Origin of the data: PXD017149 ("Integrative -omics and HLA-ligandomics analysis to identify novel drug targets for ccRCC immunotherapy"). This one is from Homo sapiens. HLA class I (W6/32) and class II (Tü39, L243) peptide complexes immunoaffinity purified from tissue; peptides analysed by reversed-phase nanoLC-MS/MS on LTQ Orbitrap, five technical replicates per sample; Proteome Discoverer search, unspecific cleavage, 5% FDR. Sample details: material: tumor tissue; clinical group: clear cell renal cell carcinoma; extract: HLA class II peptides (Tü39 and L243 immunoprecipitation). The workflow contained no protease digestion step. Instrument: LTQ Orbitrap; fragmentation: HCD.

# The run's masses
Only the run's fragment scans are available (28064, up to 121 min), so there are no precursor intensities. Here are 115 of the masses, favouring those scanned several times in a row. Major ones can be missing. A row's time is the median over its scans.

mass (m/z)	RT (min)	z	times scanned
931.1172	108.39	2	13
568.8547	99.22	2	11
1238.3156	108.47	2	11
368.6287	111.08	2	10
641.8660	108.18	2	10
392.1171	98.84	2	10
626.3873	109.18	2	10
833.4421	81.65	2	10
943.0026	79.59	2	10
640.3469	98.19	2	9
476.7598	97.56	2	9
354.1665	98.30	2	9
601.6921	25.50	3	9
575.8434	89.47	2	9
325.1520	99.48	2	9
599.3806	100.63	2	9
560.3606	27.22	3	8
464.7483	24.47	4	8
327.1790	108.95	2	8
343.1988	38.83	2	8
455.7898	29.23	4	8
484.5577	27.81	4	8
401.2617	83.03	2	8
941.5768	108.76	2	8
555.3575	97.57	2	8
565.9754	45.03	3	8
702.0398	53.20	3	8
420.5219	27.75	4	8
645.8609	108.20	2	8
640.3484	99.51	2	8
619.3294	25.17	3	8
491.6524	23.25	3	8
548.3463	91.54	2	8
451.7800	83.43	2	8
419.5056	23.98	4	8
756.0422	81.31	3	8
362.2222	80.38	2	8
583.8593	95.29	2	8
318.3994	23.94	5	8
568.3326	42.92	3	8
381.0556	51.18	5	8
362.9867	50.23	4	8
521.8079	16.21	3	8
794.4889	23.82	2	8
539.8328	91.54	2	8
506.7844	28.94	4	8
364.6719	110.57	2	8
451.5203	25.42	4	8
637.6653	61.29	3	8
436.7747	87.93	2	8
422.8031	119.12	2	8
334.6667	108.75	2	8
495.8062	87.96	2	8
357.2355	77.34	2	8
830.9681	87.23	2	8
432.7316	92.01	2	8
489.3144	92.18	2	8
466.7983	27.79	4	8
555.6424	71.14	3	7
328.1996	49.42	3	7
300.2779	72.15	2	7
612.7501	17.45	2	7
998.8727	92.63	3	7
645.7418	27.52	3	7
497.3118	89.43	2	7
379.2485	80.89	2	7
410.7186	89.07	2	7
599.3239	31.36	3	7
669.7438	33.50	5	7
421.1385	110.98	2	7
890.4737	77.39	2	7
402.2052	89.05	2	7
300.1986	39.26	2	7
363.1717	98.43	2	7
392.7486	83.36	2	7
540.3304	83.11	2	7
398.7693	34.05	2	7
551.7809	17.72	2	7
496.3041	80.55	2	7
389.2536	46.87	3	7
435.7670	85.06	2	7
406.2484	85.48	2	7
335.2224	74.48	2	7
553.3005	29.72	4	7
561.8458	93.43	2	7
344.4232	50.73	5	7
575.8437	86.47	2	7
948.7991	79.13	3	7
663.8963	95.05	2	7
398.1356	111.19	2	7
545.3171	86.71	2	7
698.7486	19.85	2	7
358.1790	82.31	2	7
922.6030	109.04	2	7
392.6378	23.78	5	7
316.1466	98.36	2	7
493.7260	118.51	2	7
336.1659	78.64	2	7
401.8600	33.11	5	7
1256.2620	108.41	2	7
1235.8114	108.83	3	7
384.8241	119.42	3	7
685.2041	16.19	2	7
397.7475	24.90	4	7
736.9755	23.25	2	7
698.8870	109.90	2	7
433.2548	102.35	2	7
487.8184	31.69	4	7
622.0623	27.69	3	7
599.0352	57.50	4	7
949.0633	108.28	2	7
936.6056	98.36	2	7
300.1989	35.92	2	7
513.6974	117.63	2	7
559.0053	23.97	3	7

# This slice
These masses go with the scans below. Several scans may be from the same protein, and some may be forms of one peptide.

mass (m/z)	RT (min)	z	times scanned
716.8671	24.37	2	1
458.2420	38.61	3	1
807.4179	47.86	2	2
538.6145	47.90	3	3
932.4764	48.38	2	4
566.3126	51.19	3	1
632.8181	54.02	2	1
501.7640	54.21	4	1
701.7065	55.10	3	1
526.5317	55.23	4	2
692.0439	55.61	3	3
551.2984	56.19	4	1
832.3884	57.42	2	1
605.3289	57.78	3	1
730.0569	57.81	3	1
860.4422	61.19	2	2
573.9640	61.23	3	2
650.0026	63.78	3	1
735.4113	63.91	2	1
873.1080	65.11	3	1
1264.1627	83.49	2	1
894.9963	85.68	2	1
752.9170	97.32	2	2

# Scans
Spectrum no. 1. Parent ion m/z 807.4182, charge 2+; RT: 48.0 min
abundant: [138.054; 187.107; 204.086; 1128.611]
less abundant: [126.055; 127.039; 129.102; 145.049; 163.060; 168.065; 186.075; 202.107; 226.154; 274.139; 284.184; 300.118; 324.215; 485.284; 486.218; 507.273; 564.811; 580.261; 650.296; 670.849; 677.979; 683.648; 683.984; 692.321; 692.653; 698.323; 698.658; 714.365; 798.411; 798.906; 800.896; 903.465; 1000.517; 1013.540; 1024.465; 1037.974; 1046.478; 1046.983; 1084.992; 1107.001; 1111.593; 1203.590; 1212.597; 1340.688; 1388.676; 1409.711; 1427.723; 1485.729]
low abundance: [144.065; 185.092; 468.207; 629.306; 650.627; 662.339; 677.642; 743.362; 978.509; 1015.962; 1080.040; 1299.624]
ID: KPGQFIRSVDPDSPA 90%
From: Na(+)/H(+) exchange regulatory cofactor NHE-RF1 (NHERF1, O14745)
What each peak is:
185.092  int SP
187.107  y2
226.154  b2
274.139  y3
300.118  int PDS
468.207  y5-H2O
486.218  y5
564.811  b10++
662.339  b12-NH3++
670.849  b12++
714.365  b13++
743.362  y14++
798.411  precursor-H2O++
798.906  precursor-NH3++
1111.593  b10-NH3
1128.611  b10
1203.590  y11
1340.688  b12
1388.676  y13
1409.711  b13-H2O
1427.723  b13
1485.729  y14

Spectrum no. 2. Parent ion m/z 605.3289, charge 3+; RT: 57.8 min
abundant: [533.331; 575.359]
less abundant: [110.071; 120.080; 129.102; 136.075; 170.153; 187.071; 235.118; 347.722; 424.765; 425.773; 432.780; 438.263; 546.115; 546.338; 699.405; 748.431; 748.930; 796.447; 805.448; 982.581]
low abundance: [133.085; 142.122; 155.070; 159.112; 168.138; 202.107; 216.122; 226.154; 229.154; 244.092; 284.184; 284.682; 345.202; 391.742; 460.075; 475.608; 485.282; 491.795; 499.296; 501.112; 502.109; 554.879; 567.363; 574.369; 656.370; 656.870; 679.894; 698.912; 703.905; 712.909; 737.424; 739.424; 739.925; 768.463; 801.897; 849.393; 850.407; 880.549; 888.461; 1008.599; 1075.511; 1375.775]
ID: HPKFIVGFTRQLANEG 90%
From: C-C motif chemokine 20 (CCL20, P78556)
What each peak is:
110.071  immonium H
120.080  immonium F
187.071  y2-H2O
235.118  b2
345.202  b3-H2O
499.296  int TRQL
656.370  b11++
656.870  b11++ 13C
703.905  b12-H2O++
712.909  b12++
739.424  b13-H2O++
739.925  b13-NH3++
748.431  b13++
748.930  b13++ 13C
796.447  b14-H2O++
805.448  b14++
888.461  y8
1075.511  y10-NH3

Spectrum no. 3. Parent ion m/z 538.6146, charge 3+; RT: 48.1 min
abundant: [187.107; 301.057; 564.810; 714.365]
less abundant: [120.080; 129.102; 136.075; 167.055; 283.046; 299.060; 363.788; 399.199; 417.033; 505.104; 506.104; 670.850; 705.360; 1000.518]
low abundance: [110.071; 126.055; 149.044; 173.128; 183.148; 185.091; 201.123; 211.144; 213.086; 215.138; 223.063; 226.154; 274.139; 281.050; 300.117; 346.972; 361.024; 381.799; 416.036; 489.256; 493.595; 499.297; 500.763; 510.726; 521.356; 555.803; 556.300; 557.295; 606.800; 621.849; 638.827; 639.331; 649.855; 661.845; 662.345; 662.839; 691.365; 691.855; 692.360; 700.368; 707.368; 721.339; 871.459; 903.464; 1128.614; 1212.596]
The same neutral mass as scan 1, at another charge and at about the same time. Recurring here: that scan's b2, b10, b10++, b12++, b13++, y2 and y3.
ID: KPGQFIRSVDPDSPA 90%
From: Na(+)/H(+) exchange regulatory cofactor NHE-RF1 (NHERF1, O14745)
What each peak is:
120.080  immonium F
187.107  y2
226.154  b2
274.139  y3
300.117  int PDS
555.803  b10-H2O++
556.300  b10-NH3++
564.810  b10++
661.845  b12-H2O++
662.345  b12-H2O++ 13C
670.850  b12++
705.360  b13-H2O++
714.365  b13++
1128.614  b10

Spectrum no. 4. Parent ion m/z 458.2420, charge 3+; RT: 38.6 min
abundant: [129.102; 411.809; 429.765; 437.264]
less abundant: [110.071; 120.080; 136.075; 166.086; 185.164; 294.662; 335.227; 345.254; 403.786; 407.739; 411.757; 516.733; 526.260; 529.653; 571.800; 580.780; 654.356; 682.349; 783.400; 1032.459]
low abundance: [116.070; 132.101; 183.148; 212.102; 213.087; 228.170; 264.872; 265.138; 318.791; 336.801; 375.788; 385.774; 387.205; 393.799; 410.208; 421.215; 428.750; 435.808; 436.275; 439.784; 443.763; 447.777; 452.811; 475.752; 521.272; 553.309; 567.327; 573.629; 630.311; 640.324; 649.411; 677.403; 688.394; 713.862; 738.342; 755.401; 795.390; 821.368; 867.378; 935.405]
ID: IVKPNGEKPDEF 99%
From: Small ribosomal subunit protein eS7 (RPS7, P62081)
What each peak is:
120.080  immonium F
166.086  y1
185.164  a2
516.733  y9++
580.780  y10++
630.311  y11++
821.368  y7
935.405  y8
1032.459  y9

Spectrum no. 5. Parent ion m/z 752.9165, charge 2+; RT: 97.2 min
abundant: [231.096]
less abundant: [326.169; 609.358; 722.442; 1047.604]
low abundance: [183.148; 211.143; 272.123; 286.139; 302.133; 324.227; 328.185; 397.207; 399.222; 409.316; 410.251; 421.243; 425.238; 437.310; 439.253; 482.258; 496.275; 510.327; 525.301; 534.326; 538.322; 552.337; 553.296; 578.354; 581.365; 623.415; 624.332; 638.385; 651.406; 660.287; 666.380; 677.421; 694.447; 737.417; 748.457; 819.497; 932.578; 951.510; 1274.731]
ID: LPIIDVAPLDVGAPD 99%
From: Collagen alpha-1(I) chain (COL1A1, P02452)
What each peak is:
183.148  a2
211.143  b2
231.096  y2
272.123  int DVG
286.139  int DVA
302.133  y3
324.227  b3
326.169  int PLD
328.185  int IDV
397.207  int APLD
399.222  int IDVA
409.316  a4
425.238  int PLDV
437.310  b4
439.253  int PIID
482.258  int PLDVG
534.326  b5-H2O
538.322  int PIIDV
552.337  b5
553.296  int PLDVGA
609.358  int PIIDVA
623.415  a6
651.406  b6
694.447  a7
722.442  b7
819.497  b8
932.578  b9
1047.604  b10
1274.731  b13

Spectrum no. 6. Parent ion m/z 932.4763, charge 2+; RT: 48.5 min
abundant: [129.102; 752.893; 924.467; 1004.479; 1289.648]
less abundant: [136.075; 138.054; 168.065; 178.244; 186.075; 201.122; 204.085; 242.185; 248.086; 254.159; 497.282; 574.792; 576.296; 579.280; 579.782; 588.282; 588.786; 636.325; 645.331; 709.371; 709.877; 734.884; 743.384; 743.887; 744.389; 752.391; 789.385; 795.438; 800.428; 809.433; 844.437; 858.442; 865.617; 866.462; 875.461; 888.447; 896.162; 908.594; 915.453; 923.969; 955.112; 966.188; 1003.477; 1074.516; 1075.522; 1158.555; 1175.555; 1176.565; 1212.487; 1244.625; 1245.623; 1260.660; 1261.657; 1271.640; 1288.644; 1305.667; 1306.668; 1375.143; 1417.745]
ID: KDFALLTQCNHTIM(+15.99)TI-(-0.98) 70%
From: Galactoside alpha-(1,2)-fucosyltransferase 1 (FUT1, P19526) (or a close relative), if the peptide is right
What each peak is:
579.782  y10-H2O++
588.786  y10++
636.325  b11++
645.331  y11++
734.884  b13-NH3++
743.384  b13++
844.437  y7
858.442  b15-H2O++
923.969  precursor-NH3++
924.467  precursor-NH3++ 13C
1075.522  y9
1158.555  y10-H2O
1176.565  y10
1271.640  b11
1289.648  y11

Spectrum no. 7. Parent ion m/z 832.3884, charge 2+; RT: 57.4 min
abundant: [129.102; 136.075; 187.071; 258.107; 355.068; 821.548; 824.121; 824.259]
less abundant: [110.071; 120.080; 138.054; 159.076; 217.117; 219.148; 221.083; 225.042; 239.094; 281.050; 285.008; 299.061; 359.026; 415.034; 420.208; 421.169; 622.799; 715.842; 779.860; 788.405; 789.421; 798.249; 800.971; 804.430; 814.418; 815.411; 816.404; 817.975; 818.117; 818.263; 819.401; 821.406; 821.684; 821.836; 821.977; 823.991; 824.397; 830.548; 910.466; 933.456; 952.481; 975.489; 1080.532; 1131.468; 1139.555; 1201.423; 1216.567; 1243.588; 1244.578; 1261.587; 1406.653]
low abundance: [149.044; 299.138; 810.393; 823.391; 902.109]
ID: DAAYYFERDIKGES 90%
From: Tumor-associated calcium signal transducer 2 (TACSTD2, P09758)
What each peak is:
120.080  immonium F
136.075  immonium Y
159.076  a2
187.071  b2
258.107  b3
420.208  y4
421.169  b4
779.860  b13++
933.456  y8
1080.532  y9
1131.468  b9
1243.588  y10
1406.653  y11

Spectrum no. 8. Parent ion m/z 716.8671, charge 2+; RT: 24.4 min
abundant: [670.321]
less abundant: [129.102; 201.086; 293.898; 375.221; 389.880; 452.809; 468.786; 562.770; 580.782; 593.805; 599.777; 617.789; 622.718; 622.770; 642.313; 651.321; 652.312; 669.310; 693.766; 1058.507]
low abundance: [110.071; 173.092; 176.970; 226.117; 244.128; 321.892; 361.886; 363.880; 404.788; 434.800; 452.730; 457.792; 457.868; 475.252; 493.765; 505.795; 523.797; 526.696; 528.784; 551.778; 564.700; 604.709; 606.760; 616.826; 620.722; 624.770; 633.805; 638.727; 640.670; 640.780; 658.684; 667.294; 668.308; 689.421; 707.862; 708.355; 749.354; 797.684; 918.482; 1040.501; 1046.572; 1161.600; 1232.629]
ID: AEADKNDKSVKDL 99%
From: Heat shock protein HSP 90-alpha (HSP90AA1, P07900)
What each peak is:
173.092  a2
201.086  b2
244.128  a3
375.221  y3
523.797  y9++
593.805  b11++
616.826  y11++
642.313  b12-H2O++
651.321  b12++
689.421  y6
707.862  precursor-H2O++
708.355  precursor-NH3++
918.482  y8
1040.501  b10-H2O
1046.572  y9
1058.507  b10
1161.600  y10
1232.629  y11

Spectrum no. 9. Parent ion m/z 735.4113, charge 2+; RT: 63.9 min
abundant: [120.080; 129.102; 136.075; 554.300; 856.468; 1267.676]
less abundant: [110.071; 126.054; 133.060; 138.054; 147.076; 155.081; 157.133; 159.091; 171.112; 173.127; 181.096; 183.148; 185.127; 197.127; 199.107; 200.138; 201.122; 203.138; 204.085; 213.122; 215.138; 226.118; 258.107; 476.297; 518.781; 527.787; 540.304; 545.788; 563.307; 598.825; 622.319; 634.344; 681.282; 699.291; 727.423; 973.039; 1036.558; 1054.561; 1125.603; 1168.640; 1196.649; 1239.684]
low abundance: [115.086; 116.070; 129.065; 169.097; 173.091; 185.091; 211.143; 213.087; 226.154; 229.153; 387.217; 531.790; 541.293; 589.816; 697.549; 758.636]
ID: VMRIINEPTAAAIA 99%
From: Endoplasmic reticulum chaperone BiP (HSPA5, P11021)
What each peak is:
185.127  y2-H2O
203.138  y2
387.217  b3
518.781  b9-H2O++
527.787  b9++
554.300  b10-H2O++
563.307  b10++
589.816  b11-H2O++
598.825  b11++
634.344  b12++
727.423  b6
856.468  b7
1036.558  b9-H2O
1054.561  b9
1125.603  b10
1168.640  a11
1196.649  b11
1239.684  y12
1267.676  b12

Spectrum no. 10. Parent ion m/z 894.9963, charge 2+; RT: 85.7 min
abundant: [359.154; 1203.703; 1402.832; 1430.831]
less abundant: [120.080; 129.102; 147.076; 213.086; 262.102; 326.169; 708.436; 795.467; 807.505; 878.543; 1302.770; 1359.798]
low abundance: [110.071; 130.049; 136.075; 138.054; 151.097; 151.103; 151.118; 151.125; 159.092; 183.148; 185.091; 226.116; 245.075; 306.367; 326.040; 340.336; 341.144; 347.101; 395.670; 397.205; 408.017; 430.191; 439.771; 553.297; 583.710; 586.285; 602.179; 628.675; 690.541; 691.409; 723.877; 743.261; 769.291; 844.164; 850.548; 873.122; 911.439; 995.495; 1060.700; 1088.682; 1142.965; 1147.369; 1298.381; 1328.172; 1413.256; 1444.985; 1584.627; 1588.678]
ID: RLPIIDVAPLDVGAPDQ 99%
From: Collagen alpha-1(I) chain (COL1A1, P02452)
What each peak is:
130.049  y1-NH3
147.076  y1
185.091  int PD-CO
213.086  int PD
226.116  int GAP
245.075  y2-NH3
262.102  y2
326.169  int PLD
341.144  y3-H2O
359.154  y3
397.205  int APLD
430.191  y4
439.771  b8++
553.297  int PLDVGA
586.285  y6
691.409  b6-NH3
708.436  b6
807.505  b7
850.548  a8
878.543  b8
911.439  y9
1088.682  b10
1203.703  b11
1302.770  b12
1359.798  b13
1402.832  a14
1430.831  b14

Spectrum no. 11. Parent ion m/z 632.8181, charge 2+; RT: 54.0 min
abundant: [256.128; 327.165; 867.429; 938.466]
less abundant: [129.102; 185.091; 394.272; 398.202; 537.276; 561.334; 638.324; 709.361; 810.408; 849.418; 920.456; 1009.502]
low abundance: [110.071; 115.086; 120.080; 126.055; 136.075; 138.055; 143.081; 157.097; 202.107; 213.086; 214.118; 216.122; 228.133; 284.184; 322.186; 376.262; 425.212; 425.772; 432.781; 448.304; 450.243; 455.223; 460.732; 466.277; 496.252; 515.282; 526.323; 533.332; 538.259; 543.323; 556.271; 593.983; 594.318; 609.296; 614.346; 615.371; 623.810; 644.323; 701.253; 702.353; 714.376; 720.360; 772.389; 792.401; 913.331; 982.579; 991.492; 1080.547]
ID: (+42.01)-AAAAAGTATSQRF 99%
From: Protein SGT1 homolog (SUGT1, Q9Y2Z0)
What each peak is:
115.086  int AA-CO
120.080  immonium F
143.081  int AA
157.097  a2
185.091  b2
214.118  int AAA
228.133  a3
256.128  b3
322.186  y2
327.165  b4
398.202  b5
425.212  y8-H2O++
450.243  y3
455.223  b6
460.732  y9-H2O++
496.252  y10-H2O++
537.276  y4
538.259  b7-H2O
556.271  b7
609.296  b8-H2O
623.810  precursor-H2O++
638.324  y5
709.361  y6
792.401  y7-H2O
810.408  y7
849.418  y8-H2O
867.429  y8
920.456  y9-H2O
938.466  y9
991.492  y10-H2O
1009.502  y10
1080.547  y11

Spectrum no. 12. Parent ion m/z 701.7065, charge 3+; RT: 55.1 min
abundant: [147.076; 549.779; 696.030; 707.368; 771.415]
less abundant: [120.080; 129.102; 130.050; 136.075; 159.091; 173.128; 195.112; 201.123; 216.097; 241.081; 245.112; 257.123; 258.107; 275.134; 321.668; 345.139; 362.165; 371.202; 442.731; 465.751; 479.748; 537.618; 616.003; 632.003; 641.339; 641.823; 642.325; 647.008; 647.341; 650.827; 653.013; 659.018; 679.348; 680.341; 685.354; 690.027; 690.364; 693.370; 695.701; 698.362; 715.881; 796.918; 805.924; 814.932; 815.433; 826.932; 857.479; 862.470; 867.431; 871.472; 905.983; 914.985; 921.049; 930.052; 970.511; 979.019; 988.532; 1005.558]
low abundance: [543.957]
ID: VRDRDLEVDTTLKSLSQQ 99%
From: Collagen alpha-1(I) chain (COL1A1, P02452)
What each peak is:
120.080  b2-NH3++
130.050  y1-NH3
147.076  y1
173.128  int SL-CO
201.123  int SL
216.097  int SQ
257.123  y2-H2O
258.107  y2-NH3
275.134  y2
321.668  b5++
345.139  y3-NH3
362.165  y3
371.202  b3
442.731  b7++
549.779  b9++
641.823  b11-H2O++
642.325  b5
650.827  b11++
695.701  precursor-H2O+++
696.030  precursor-NH3+++
698.362  b12-H2O++
707.368  b12++
771.415  b13++
805.924  b14-H2O++
814.932  b14++
815.433  b14++ 13C
862.470  b15-H2O++
867.431  b7-NH3
871.472  b15++
905.983  b16-H2O++
914.985  b16++
970.511  b17-NH3++
979.019  b17++
988.532  y9-NH3
1005.558  y9

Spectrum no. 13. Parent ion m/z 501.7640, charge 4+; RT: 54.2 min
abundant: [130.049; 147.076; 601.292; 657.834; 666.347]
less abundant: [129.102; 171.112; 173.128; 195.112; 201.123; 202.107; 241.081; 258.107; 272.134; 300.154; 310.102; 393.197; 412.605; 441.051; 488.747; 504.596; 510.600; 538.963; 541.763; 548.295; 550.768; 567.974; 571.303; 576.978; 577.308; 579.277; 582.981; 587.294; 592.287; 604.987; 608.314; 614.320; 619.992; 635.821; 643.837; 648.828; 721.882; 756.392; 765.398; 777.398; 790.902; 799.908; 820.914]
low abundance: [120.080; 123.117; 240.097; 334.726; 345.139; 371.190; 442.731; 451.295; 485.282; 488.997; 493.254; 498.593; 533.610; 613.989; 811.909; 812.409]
Against scan 12, this peptide measures about 99.07 Da lighter. The peaks in common include scan 12's y1. Shifted by that mass, divided by the ion's charge: scan 12's b3 to 272.134 (b2 here), b7++ to 393.197 (b6++ here), b11++ to 601.292 (b10++ here), b12++ to 657.834 (b11++ here), b13++ to 721.882 (b12++ here).
ID: RDRDLEVDTTLKSLSQQ 99%
From: Collagen alpha-1(I) chain (COL1A1, P02452)
What each peak is:
130.049  y1-NH3
147.076  y1
173.128  int SL-CO
201.123  int SL
258.107  y2-NH3
272.134  b2
345.139  y3-NH3
393.197  b6++
442.731  b7++
510.600  b13+++
541.763  b9-H2O++
548.295  b14+++
550.768  b9++
577.308  b15+++
592.287  b10-H2O++
601.292  b10++
619.992  b16+++
648.828  b11-H2O++
657.834  b11++
721.882  b12++
756.392  b13-H2O++
765.398  b13++

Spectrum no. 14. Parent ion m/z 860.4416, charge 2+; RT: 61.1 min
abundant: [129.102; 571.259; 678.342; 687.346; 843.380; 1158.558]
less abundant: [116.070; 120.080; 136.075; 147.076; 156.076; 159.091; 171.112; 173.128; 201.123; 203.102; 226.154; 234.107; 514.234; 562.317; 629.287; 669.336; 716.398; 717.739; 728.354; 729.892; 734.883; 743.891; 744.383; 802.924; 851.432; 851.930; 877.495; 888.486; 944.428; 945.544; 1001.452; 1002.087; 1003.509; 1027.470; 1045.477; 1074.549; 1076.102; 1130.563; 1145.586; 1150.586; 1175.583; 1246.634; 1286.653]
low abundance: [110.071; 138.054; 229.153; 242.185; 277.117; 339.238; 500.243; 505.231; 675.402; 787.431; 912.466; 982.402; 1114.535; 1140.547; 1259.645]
ID: DRDLEVDTTLKSLSQ 99%
From: Collagen alpha-1(I) chain (COL1A1, P02452)
What each peak is:
147.076  y1
173.128  int SL-CO
201.123  int SL
203.102  int TT
234.107  y2
242.185  int LK
500.243  b4
514.234  b9-H2O++
562.317  y5
629.287  b5
675.402  y6
678.342  b12-H2O++
687.346  b12++
728.354  b6
734.883  b13-H2O++
743.891  b13++
802.924  y14++
843.380  b7
851.432  precursor-H2O++
851.930  precursor-NH3++
877.495  y8
944.428  b8
1027.470  b9-H2O
1045.477  b9
1130.563  a10
1140.547  b10-H2O
1158.558  b10
1286.653  b11

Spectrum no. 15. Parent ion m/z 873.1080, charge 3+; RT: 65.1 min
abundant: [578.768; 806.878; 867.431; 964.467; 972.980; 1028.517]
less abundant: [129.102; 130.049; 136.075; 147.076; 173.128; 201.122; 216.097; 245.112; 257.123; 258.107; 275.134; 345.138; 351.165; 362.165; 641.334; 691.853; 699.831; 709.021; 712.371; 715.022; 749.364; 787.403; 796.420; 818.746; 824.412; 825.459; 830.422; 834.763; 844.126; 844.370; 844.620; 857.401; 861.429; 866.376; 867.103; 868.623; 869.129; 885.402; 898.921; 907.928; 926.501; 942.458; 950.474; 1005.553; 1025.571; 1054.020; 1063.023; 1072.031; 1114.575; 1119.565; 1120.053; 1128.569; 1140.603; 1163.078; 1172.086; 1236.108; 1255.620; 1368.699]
Compared with scan 12, the neutral mass is about 514.20 Da heavier. The peaks in common include that scan's y1, y2, y3 and y9. Moved by the same mass, divided by the ion's charge: scan 12's b3 to 885.402 (b8 here), b5++ to 578.768 (b10++ here), b7++ to 699.831 (b12++ here), b9++ to 806.878 (b14++ here), b11++ to 907.928 (b16++ here).
ID: DDANVVRDRDLEVDTTLKSLSQQ 99%
From: Collagen alpha-1(I) chain (COL1A1, P02452)
What each peak is:
130.049  y1-NH3
147.076  y1
173.128  int SL-CO
201.122  int SL
257.123  y2-H2O
258.107  y2-NH3
275.134  y2
345.138  y3-NH3
362.165  y3
578.768  b10++
699.831  b12++
749.364  b13++
796.420  y21+++
806.878  b14++
834.763  y22+++
857.401  b15++
867.103  precursor-H2O+++
867.431  precursor-NH3+++
885.402  b8
898.921  b16-H2O++
907.928  b16++
964.467  b17++
1005.553  y9
1028.517  b18++
1063.023  b19-H2O++
1072.031  b19++
1119.565  b20-H2O++
1120.053  b20-NH3++
1128.569  b20++
1163.078  b21-H2O++
1172.086  b21++
1236.108  b22++
Another precursor seems to contribute: SAGYLDDVTLASARPGPG (2+), giving b3 216.097, y7 641.334, y8 712.371, y9 825.459, y10 926.501, y11 1025.571, y12 1140.603, y13 1255.620, y14 1368.699

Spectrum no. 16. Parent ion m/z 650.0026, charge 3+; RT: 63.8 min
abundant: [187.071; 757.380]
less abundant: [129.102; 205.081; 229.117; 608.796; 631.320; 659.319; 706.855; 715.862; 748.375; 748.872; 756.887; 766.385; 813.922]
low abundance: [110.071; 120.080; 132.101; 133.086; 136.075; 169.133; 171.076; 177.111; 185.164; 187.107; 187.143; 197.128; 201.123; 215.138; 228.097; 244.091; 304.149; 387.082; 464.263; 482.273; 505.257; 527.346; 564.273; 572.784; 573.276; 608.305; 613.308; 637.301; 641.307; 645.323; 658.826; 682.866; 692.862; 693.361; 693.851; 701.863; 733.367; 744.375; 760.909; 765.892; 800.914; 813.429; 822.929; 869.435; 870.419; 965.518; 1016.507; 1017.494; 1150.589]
ID: (+42.01)-AGGEAGVTLGQPHLSRQDL 90%
From: Eukaryotic translation initiation factor 2 subunit 3B (EIF2S3B, Q2VIR3) (or a close relative)
What each peak is:
110.071  immonium H
132.101  y1
171.076  b2
228.097  b3
229.117  y2-H2O
682.866  y12++
760.909  y14++
965.518  y8
1150.589  y10

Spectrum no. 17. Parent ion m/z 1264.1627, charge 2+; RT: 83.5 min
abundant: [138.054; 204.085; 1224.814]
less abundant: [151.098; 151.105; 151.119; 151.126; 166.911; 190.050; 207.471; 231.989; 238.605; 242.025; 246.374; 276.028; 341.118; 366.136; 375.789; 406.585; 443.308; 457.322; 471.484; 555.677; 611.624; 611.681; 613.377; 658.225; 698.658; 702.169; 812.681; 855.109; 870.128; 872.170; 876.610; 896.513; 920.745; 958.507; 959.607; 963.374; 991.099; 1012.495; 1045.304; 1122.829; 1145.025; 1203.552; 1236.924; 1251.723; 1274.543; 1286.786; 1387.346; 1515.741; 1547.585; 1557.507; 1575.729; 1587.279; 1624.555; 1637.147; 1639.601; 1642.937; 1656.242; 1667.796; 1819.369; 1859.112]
ID: unidentified

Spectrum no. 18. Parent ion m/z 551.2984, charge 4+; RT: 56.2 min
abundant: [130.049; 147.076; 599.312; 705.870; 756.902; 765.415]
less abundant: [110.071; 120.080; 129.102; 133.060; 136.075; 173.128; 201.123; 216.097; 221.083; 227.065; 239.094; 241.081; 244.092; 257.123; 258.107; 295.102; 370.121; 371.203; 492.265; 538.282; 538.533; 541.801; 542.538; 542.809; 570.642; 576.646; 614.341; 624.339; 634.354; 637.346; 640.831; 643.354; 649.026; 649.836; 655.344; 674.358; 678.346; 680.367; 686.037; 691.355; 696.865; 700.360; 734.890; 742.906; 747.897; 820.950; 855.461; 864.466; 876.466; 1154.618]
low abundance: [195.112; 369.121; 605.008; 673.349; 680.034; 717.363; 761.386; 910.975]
Relative to scan 12, the neutral mass is about 99.07 Da heavier. Shared peaks include that scan's y1. Shifted by that mass, divided by the ion's charge: scan 12's b5++ to 371.203 (b6++ here), b7++ to 492.265 (b8++ here), b9++ to 599.312 (b10++ here), b11++ to 700.360 (b12++ here), b12++ to 756.902 (b13++ here).
ID: VVRDRDLEVDTTLKSLSQQ 99%
From: Collagen alpha-1(I) chain (COL1A1, P02452)
What each peak is:
130.049  y1-NH3
147.076  y1
173.128  int SL-CO
201.123  int SL
216.097  int SQ
257.123  y2-H2O
258.107  y2-NH3
371.203  b6++
492.265  b8++
541.801  b9++
576.646  b15+++
599.312  b10++
614.341  b16+++
640.831  b11-H2O++
643.354  b17+++
649.836  b11++
673.349  y6-NH3
686.037  b18+++
691.355  b12-H2O++
700.360  b12++
747.897  b13-H2O++
756.902  b13++
820.950  b14++
855.461  b15-H2O++
864.466  b15++

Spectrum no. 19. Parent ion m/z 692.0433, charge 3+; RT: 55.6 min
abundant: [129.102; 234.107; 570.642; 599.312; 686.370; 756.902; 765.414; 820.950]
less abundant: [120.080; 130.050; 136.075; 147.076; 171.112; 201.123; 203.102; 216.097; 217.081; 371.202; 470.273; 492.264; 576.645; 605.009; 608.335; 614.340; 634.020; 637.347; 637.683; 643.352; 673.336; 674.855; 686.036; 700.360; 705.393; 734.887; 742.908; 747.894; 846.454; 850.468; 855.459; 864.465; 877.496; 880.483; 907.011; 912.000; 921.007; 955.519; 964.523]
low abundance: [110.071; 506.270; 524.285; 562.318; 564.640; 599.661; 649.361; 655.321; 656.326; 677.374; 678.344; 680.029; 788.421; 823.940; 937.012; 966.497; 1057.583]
Compared with scan 18, the neutral mass is about 128.06 Da lighter. Recurring here: that scan's b6++, b8++, b10++, b12++, b13++, b14++, b15++ and y1.
ID: VVRDRDLEVDTTLKSLSQ 99%
From: Collagen alpha-1(I) chain (COL1A1, P02452)
What each peak is:
130.050  y1-NH3
147.076  y1
201.123  int SL
203.102  int TT
216.097  y2-H2O
217.081  y2-NH3
234.107  y2
371.202  b6++
470.273  b4
492.264  b8++
562.318  y5
599.312  b10++
686.036  precursor-H2O+++
686.370  precursor-NH3+++
700.360  b12++
747.894  b13-H2O++
756.902  b13++
820.950  b14++
855.459  b15-H2O++
864.465  b15++
877.496  y8
912.000  b16-H2O++
921.007  b16++
955.519  b17-H2O++
964.523  b17++
966.497  b8-NH3

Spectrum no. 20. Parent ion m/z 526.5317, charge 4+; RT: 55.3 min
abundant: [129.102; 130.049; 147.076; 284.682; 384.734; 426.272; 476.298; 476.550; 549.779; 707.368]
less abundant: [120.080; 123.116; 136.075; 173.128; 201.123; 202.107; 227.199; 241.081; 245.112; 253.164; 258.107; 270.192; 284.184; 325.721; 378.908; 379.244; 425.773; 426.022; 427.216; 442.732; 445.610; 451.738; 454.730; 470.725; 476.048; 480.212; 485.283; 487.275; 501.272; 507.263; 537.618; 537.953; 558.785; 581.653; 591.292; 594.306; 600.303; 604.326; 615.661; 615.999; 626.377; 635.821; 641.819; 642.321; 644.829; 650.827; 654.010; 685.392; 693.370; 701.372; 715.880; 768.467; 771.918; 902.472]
The same neutral mass as scan 12, at another charge and at about the same time. Recurring here: that scan's b7++, b9++, b11++, b12++ and y1.
ID: VRDRDLEVDTTLKSLSQQ 90%
From: Collagen alpha-1(I) chain (COL1A1, P02452)
What each peak is:
120.080  b2-NH3++
130.049  y1-NH3
147.076  y1
258.107  y2-NH3
442.732  b7++
549.779  b9++
591.292  b10-H2O++
600.303  b10++
641.819  b11-H2O++
642.321  b11-H2O++ 13C
650.827  b11++
707.368  b12++

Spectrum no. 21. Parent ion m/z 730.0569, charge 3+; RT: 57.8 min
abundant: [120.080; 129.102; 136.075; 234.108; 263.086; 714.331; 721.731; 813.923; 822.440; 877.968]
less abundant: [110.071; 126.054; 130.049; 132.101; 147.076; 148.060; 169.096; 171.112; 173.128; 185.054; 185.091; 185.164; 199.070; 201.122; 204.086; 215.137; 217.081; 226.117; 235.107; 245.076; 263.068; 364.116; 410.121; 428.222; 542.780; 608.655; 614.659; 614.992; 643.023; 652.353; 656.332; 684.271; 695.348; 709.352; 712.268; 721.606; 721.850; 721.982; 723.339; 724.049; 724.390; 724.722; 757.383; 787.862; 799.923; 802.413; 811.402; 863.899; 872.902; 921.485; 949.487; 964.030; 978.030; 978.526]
Relative to scan 19, the neutral mass is about 114.04 Da heavier. Shared peaks include scan 19's y1 and y2. Shifted by that mass, divided by the ion's charge: that scan's b6++ to 428.222 (b7++ here), b10++ to 656.332 (b11++ here), b12++ to 757.383 (b13++ here), b13++ to 813.923 (b14++ here), b14++ to 877.968 (b15++ here).
ID: NVVRDRDLEVDTTLKSLSQ 90%
From: Collagen alpha-1(I) chain (COL1A1, P02452)
What each peak is:
130.049  y1-NH3
147.076  y1
217.081  y2-NH3
234.108  y2
428.222  b7++
656.332  b11++
724.049  precursor-H2O+++
724.390  precursor-H2O+++ 13C
724.722  precursor-H2O+++ 13C2
757.383  b13++
813.923  b14++
877.968  b15++
921.485  b16++
978.030  b17++
978.526  b17++ 13C

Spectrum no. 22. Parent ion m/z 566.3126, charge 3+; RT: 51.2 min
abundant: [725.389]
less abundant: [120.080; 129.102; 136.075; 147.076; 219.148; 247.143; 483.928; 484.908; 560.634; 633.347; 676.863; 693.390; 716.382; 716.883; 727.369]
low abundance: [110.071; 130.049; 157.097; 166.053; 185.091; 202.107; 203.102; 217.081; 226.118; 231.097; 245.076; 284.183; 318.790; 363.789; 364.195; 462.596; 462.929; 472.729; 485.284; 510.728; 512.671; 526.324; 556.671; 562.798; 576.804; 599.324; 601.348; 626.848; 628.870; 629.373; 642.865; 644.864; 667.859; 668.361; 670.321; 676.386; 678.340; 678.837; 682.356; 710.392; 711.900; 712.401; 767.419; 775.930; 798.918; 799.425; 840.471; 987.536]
ID: NSRIQQLFHKVAQQ 99%
From: Angiopoietin-related protein 4 (ANGPTL4, Q9BY76)
What each peak is:
110.071  immonium H
120.080  immonium F
130.049  y1-NH3
147.076  y1
364.195  b6++
485.284  int SRIQ
560.634  precursor-NH3+++
562.798  b9++
599.324  b5
626.848  b10++
676.386  b11++
710.392  y6
711.900  b12++
712.401  b12++ 13C
767.419  b13-NH3++
775.930  b13++
840.471  b7
987.536  b8

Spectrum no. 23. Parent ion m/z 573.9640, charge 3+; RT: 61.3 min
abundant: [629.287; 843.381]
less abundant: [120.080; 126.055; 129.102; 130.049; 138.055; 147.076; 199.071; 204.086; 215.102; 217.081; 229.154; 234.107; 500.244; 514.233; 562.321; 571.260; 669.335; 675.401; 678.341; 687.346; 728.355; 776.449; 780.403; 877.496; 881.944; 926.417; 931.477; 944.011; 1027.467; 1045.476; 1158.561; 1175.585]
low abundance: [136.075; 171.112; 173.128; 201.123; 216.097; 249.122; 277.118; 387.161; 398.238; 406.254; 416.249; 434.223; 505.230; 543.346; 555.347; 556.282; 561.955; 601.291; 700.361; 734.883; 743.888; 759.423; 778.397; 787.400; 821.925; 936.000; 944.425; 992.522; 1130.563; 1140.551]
Same neutral mass as scan 14, in a different charge state and at about the same time. Shared peaks include that scan's b10, b12++, b13++, y1, y2, y5, y6 and y8.
ID: DRDLEVDTTLKSLSQ 99%
From: Collagen alpha-1(I) chain (COL1A1, P02452)
What each peak is:
130.049  y1-NH3
147.076  y1
173.128  int SL-CO
201.123  int SL
215.102  int VD
216.097  y2-H2O
217.081  y2-NH3
234.107  y2
387.161  b3
416.249  int KSLS
434.223  y4
500.244  b4
514.233  b9-H2O++
562.321  y5
601.291  a5
629.287  b5
675.401  y6
678.341  b12-H2O++
687.346  b12++
700.361  a6
728.355  b6
734.883  b13-H2O++
743.888  b13++
759.423  y7-NH3
776.449  y7
778.397  b14-H2O++
787.400  b14++
843.381  b7
877.496  y8
926.417  b8-H2O
944.425  b8
992.522  y9
1027.467  b9-H2O
1045.476  b9
1130.563  a10
1140.551  b10-H2O
1158.561  b10

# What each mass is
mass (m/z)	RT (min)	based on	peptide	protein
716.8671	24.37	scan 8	AEADKNDKSVKDL	HSP90AA1
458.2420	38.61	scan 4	IVKPNGEKPDEF	RPS7
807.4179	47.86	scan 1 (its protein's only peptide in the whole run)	KPGQFIRSVDPDSPA	NHERF1 (rests on one peptide)
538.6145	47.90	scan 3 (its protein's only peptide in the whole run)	KPGQFIRSVDPDSPA	NHERF1 (rests on one peptide)
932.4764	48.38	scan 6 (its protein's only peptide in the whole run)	KDFALLTQCNHTIM(+15.99)TI-(-0.98) (uncertain)	FUT1 (or a close relative), if the peptide is right (rests on one peptide)
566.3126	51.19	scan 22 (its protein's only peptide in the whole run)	NSRIQQLFHKVAQQ	ANGPTL4 (rests on one peptide)
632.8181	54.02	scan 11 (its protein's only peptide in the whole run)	(+42.01)-AAAAAGTATSQRF	SUGT1 (rests on one peptide)
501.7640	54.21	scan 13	RDRDLEVDTTLKSLSQQ	COL1A1
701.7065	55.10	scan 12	VRDRDLEVDTTLKSLSQQ	COL1A1
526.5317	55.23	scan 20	VRDRDLEVDTTLKSLSQQ	COL1A1
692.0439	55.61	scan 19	VVRDRDLEVDTTLKSLSQ	COL1A1
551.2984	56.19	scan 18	VVRDRDLEVDTTLKSLSQQ	COL1A1
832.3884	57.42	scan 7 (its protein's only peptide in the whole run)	DAAYYFERDIKGES	TACSTD2 (rests on one peptide)
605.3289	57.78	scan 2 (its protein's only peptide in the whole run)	HPKFIVGFTRQLANEG	CCL20 (rests on one peptide)
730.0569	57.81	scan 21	NVVRDRDLEVDTTLKSLSQ	COL1A1
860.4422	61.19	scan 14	DRDLEVDTTLKSLSQ	COL1A1
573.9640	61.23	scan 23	DRDLEVDTTLKSLSQ	COL1A1
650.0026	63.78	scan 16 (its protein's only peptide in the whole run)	(+42.01)-AGGEAGVTLGQPHLSRQDL	EIF2S3B (or a close relative) (rests on one peptide)
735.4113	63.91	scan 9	VMRIINEPTAAAIA	HSPA5
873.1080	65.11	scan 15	DDANVVRDRDLEVDTTLKSLSQQ	COL1A1
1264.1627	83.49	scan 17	unlabelled	-
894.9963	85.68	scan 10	RLPIIDVAPLDVGAPDQ	COL1A1
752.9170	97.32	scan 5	LPIIDVAPLDVGAPD	COL1A1

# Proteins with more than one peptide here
- Scans 5, 10, 12, 13, 14, 15, 18, 19, 20, 21 and 23: 9 peptides of Collagen alpha-1(I) chain (COL1A1, P02452). These scans cover residues 1219-1241 and 1436-1452 of its 1464 residues.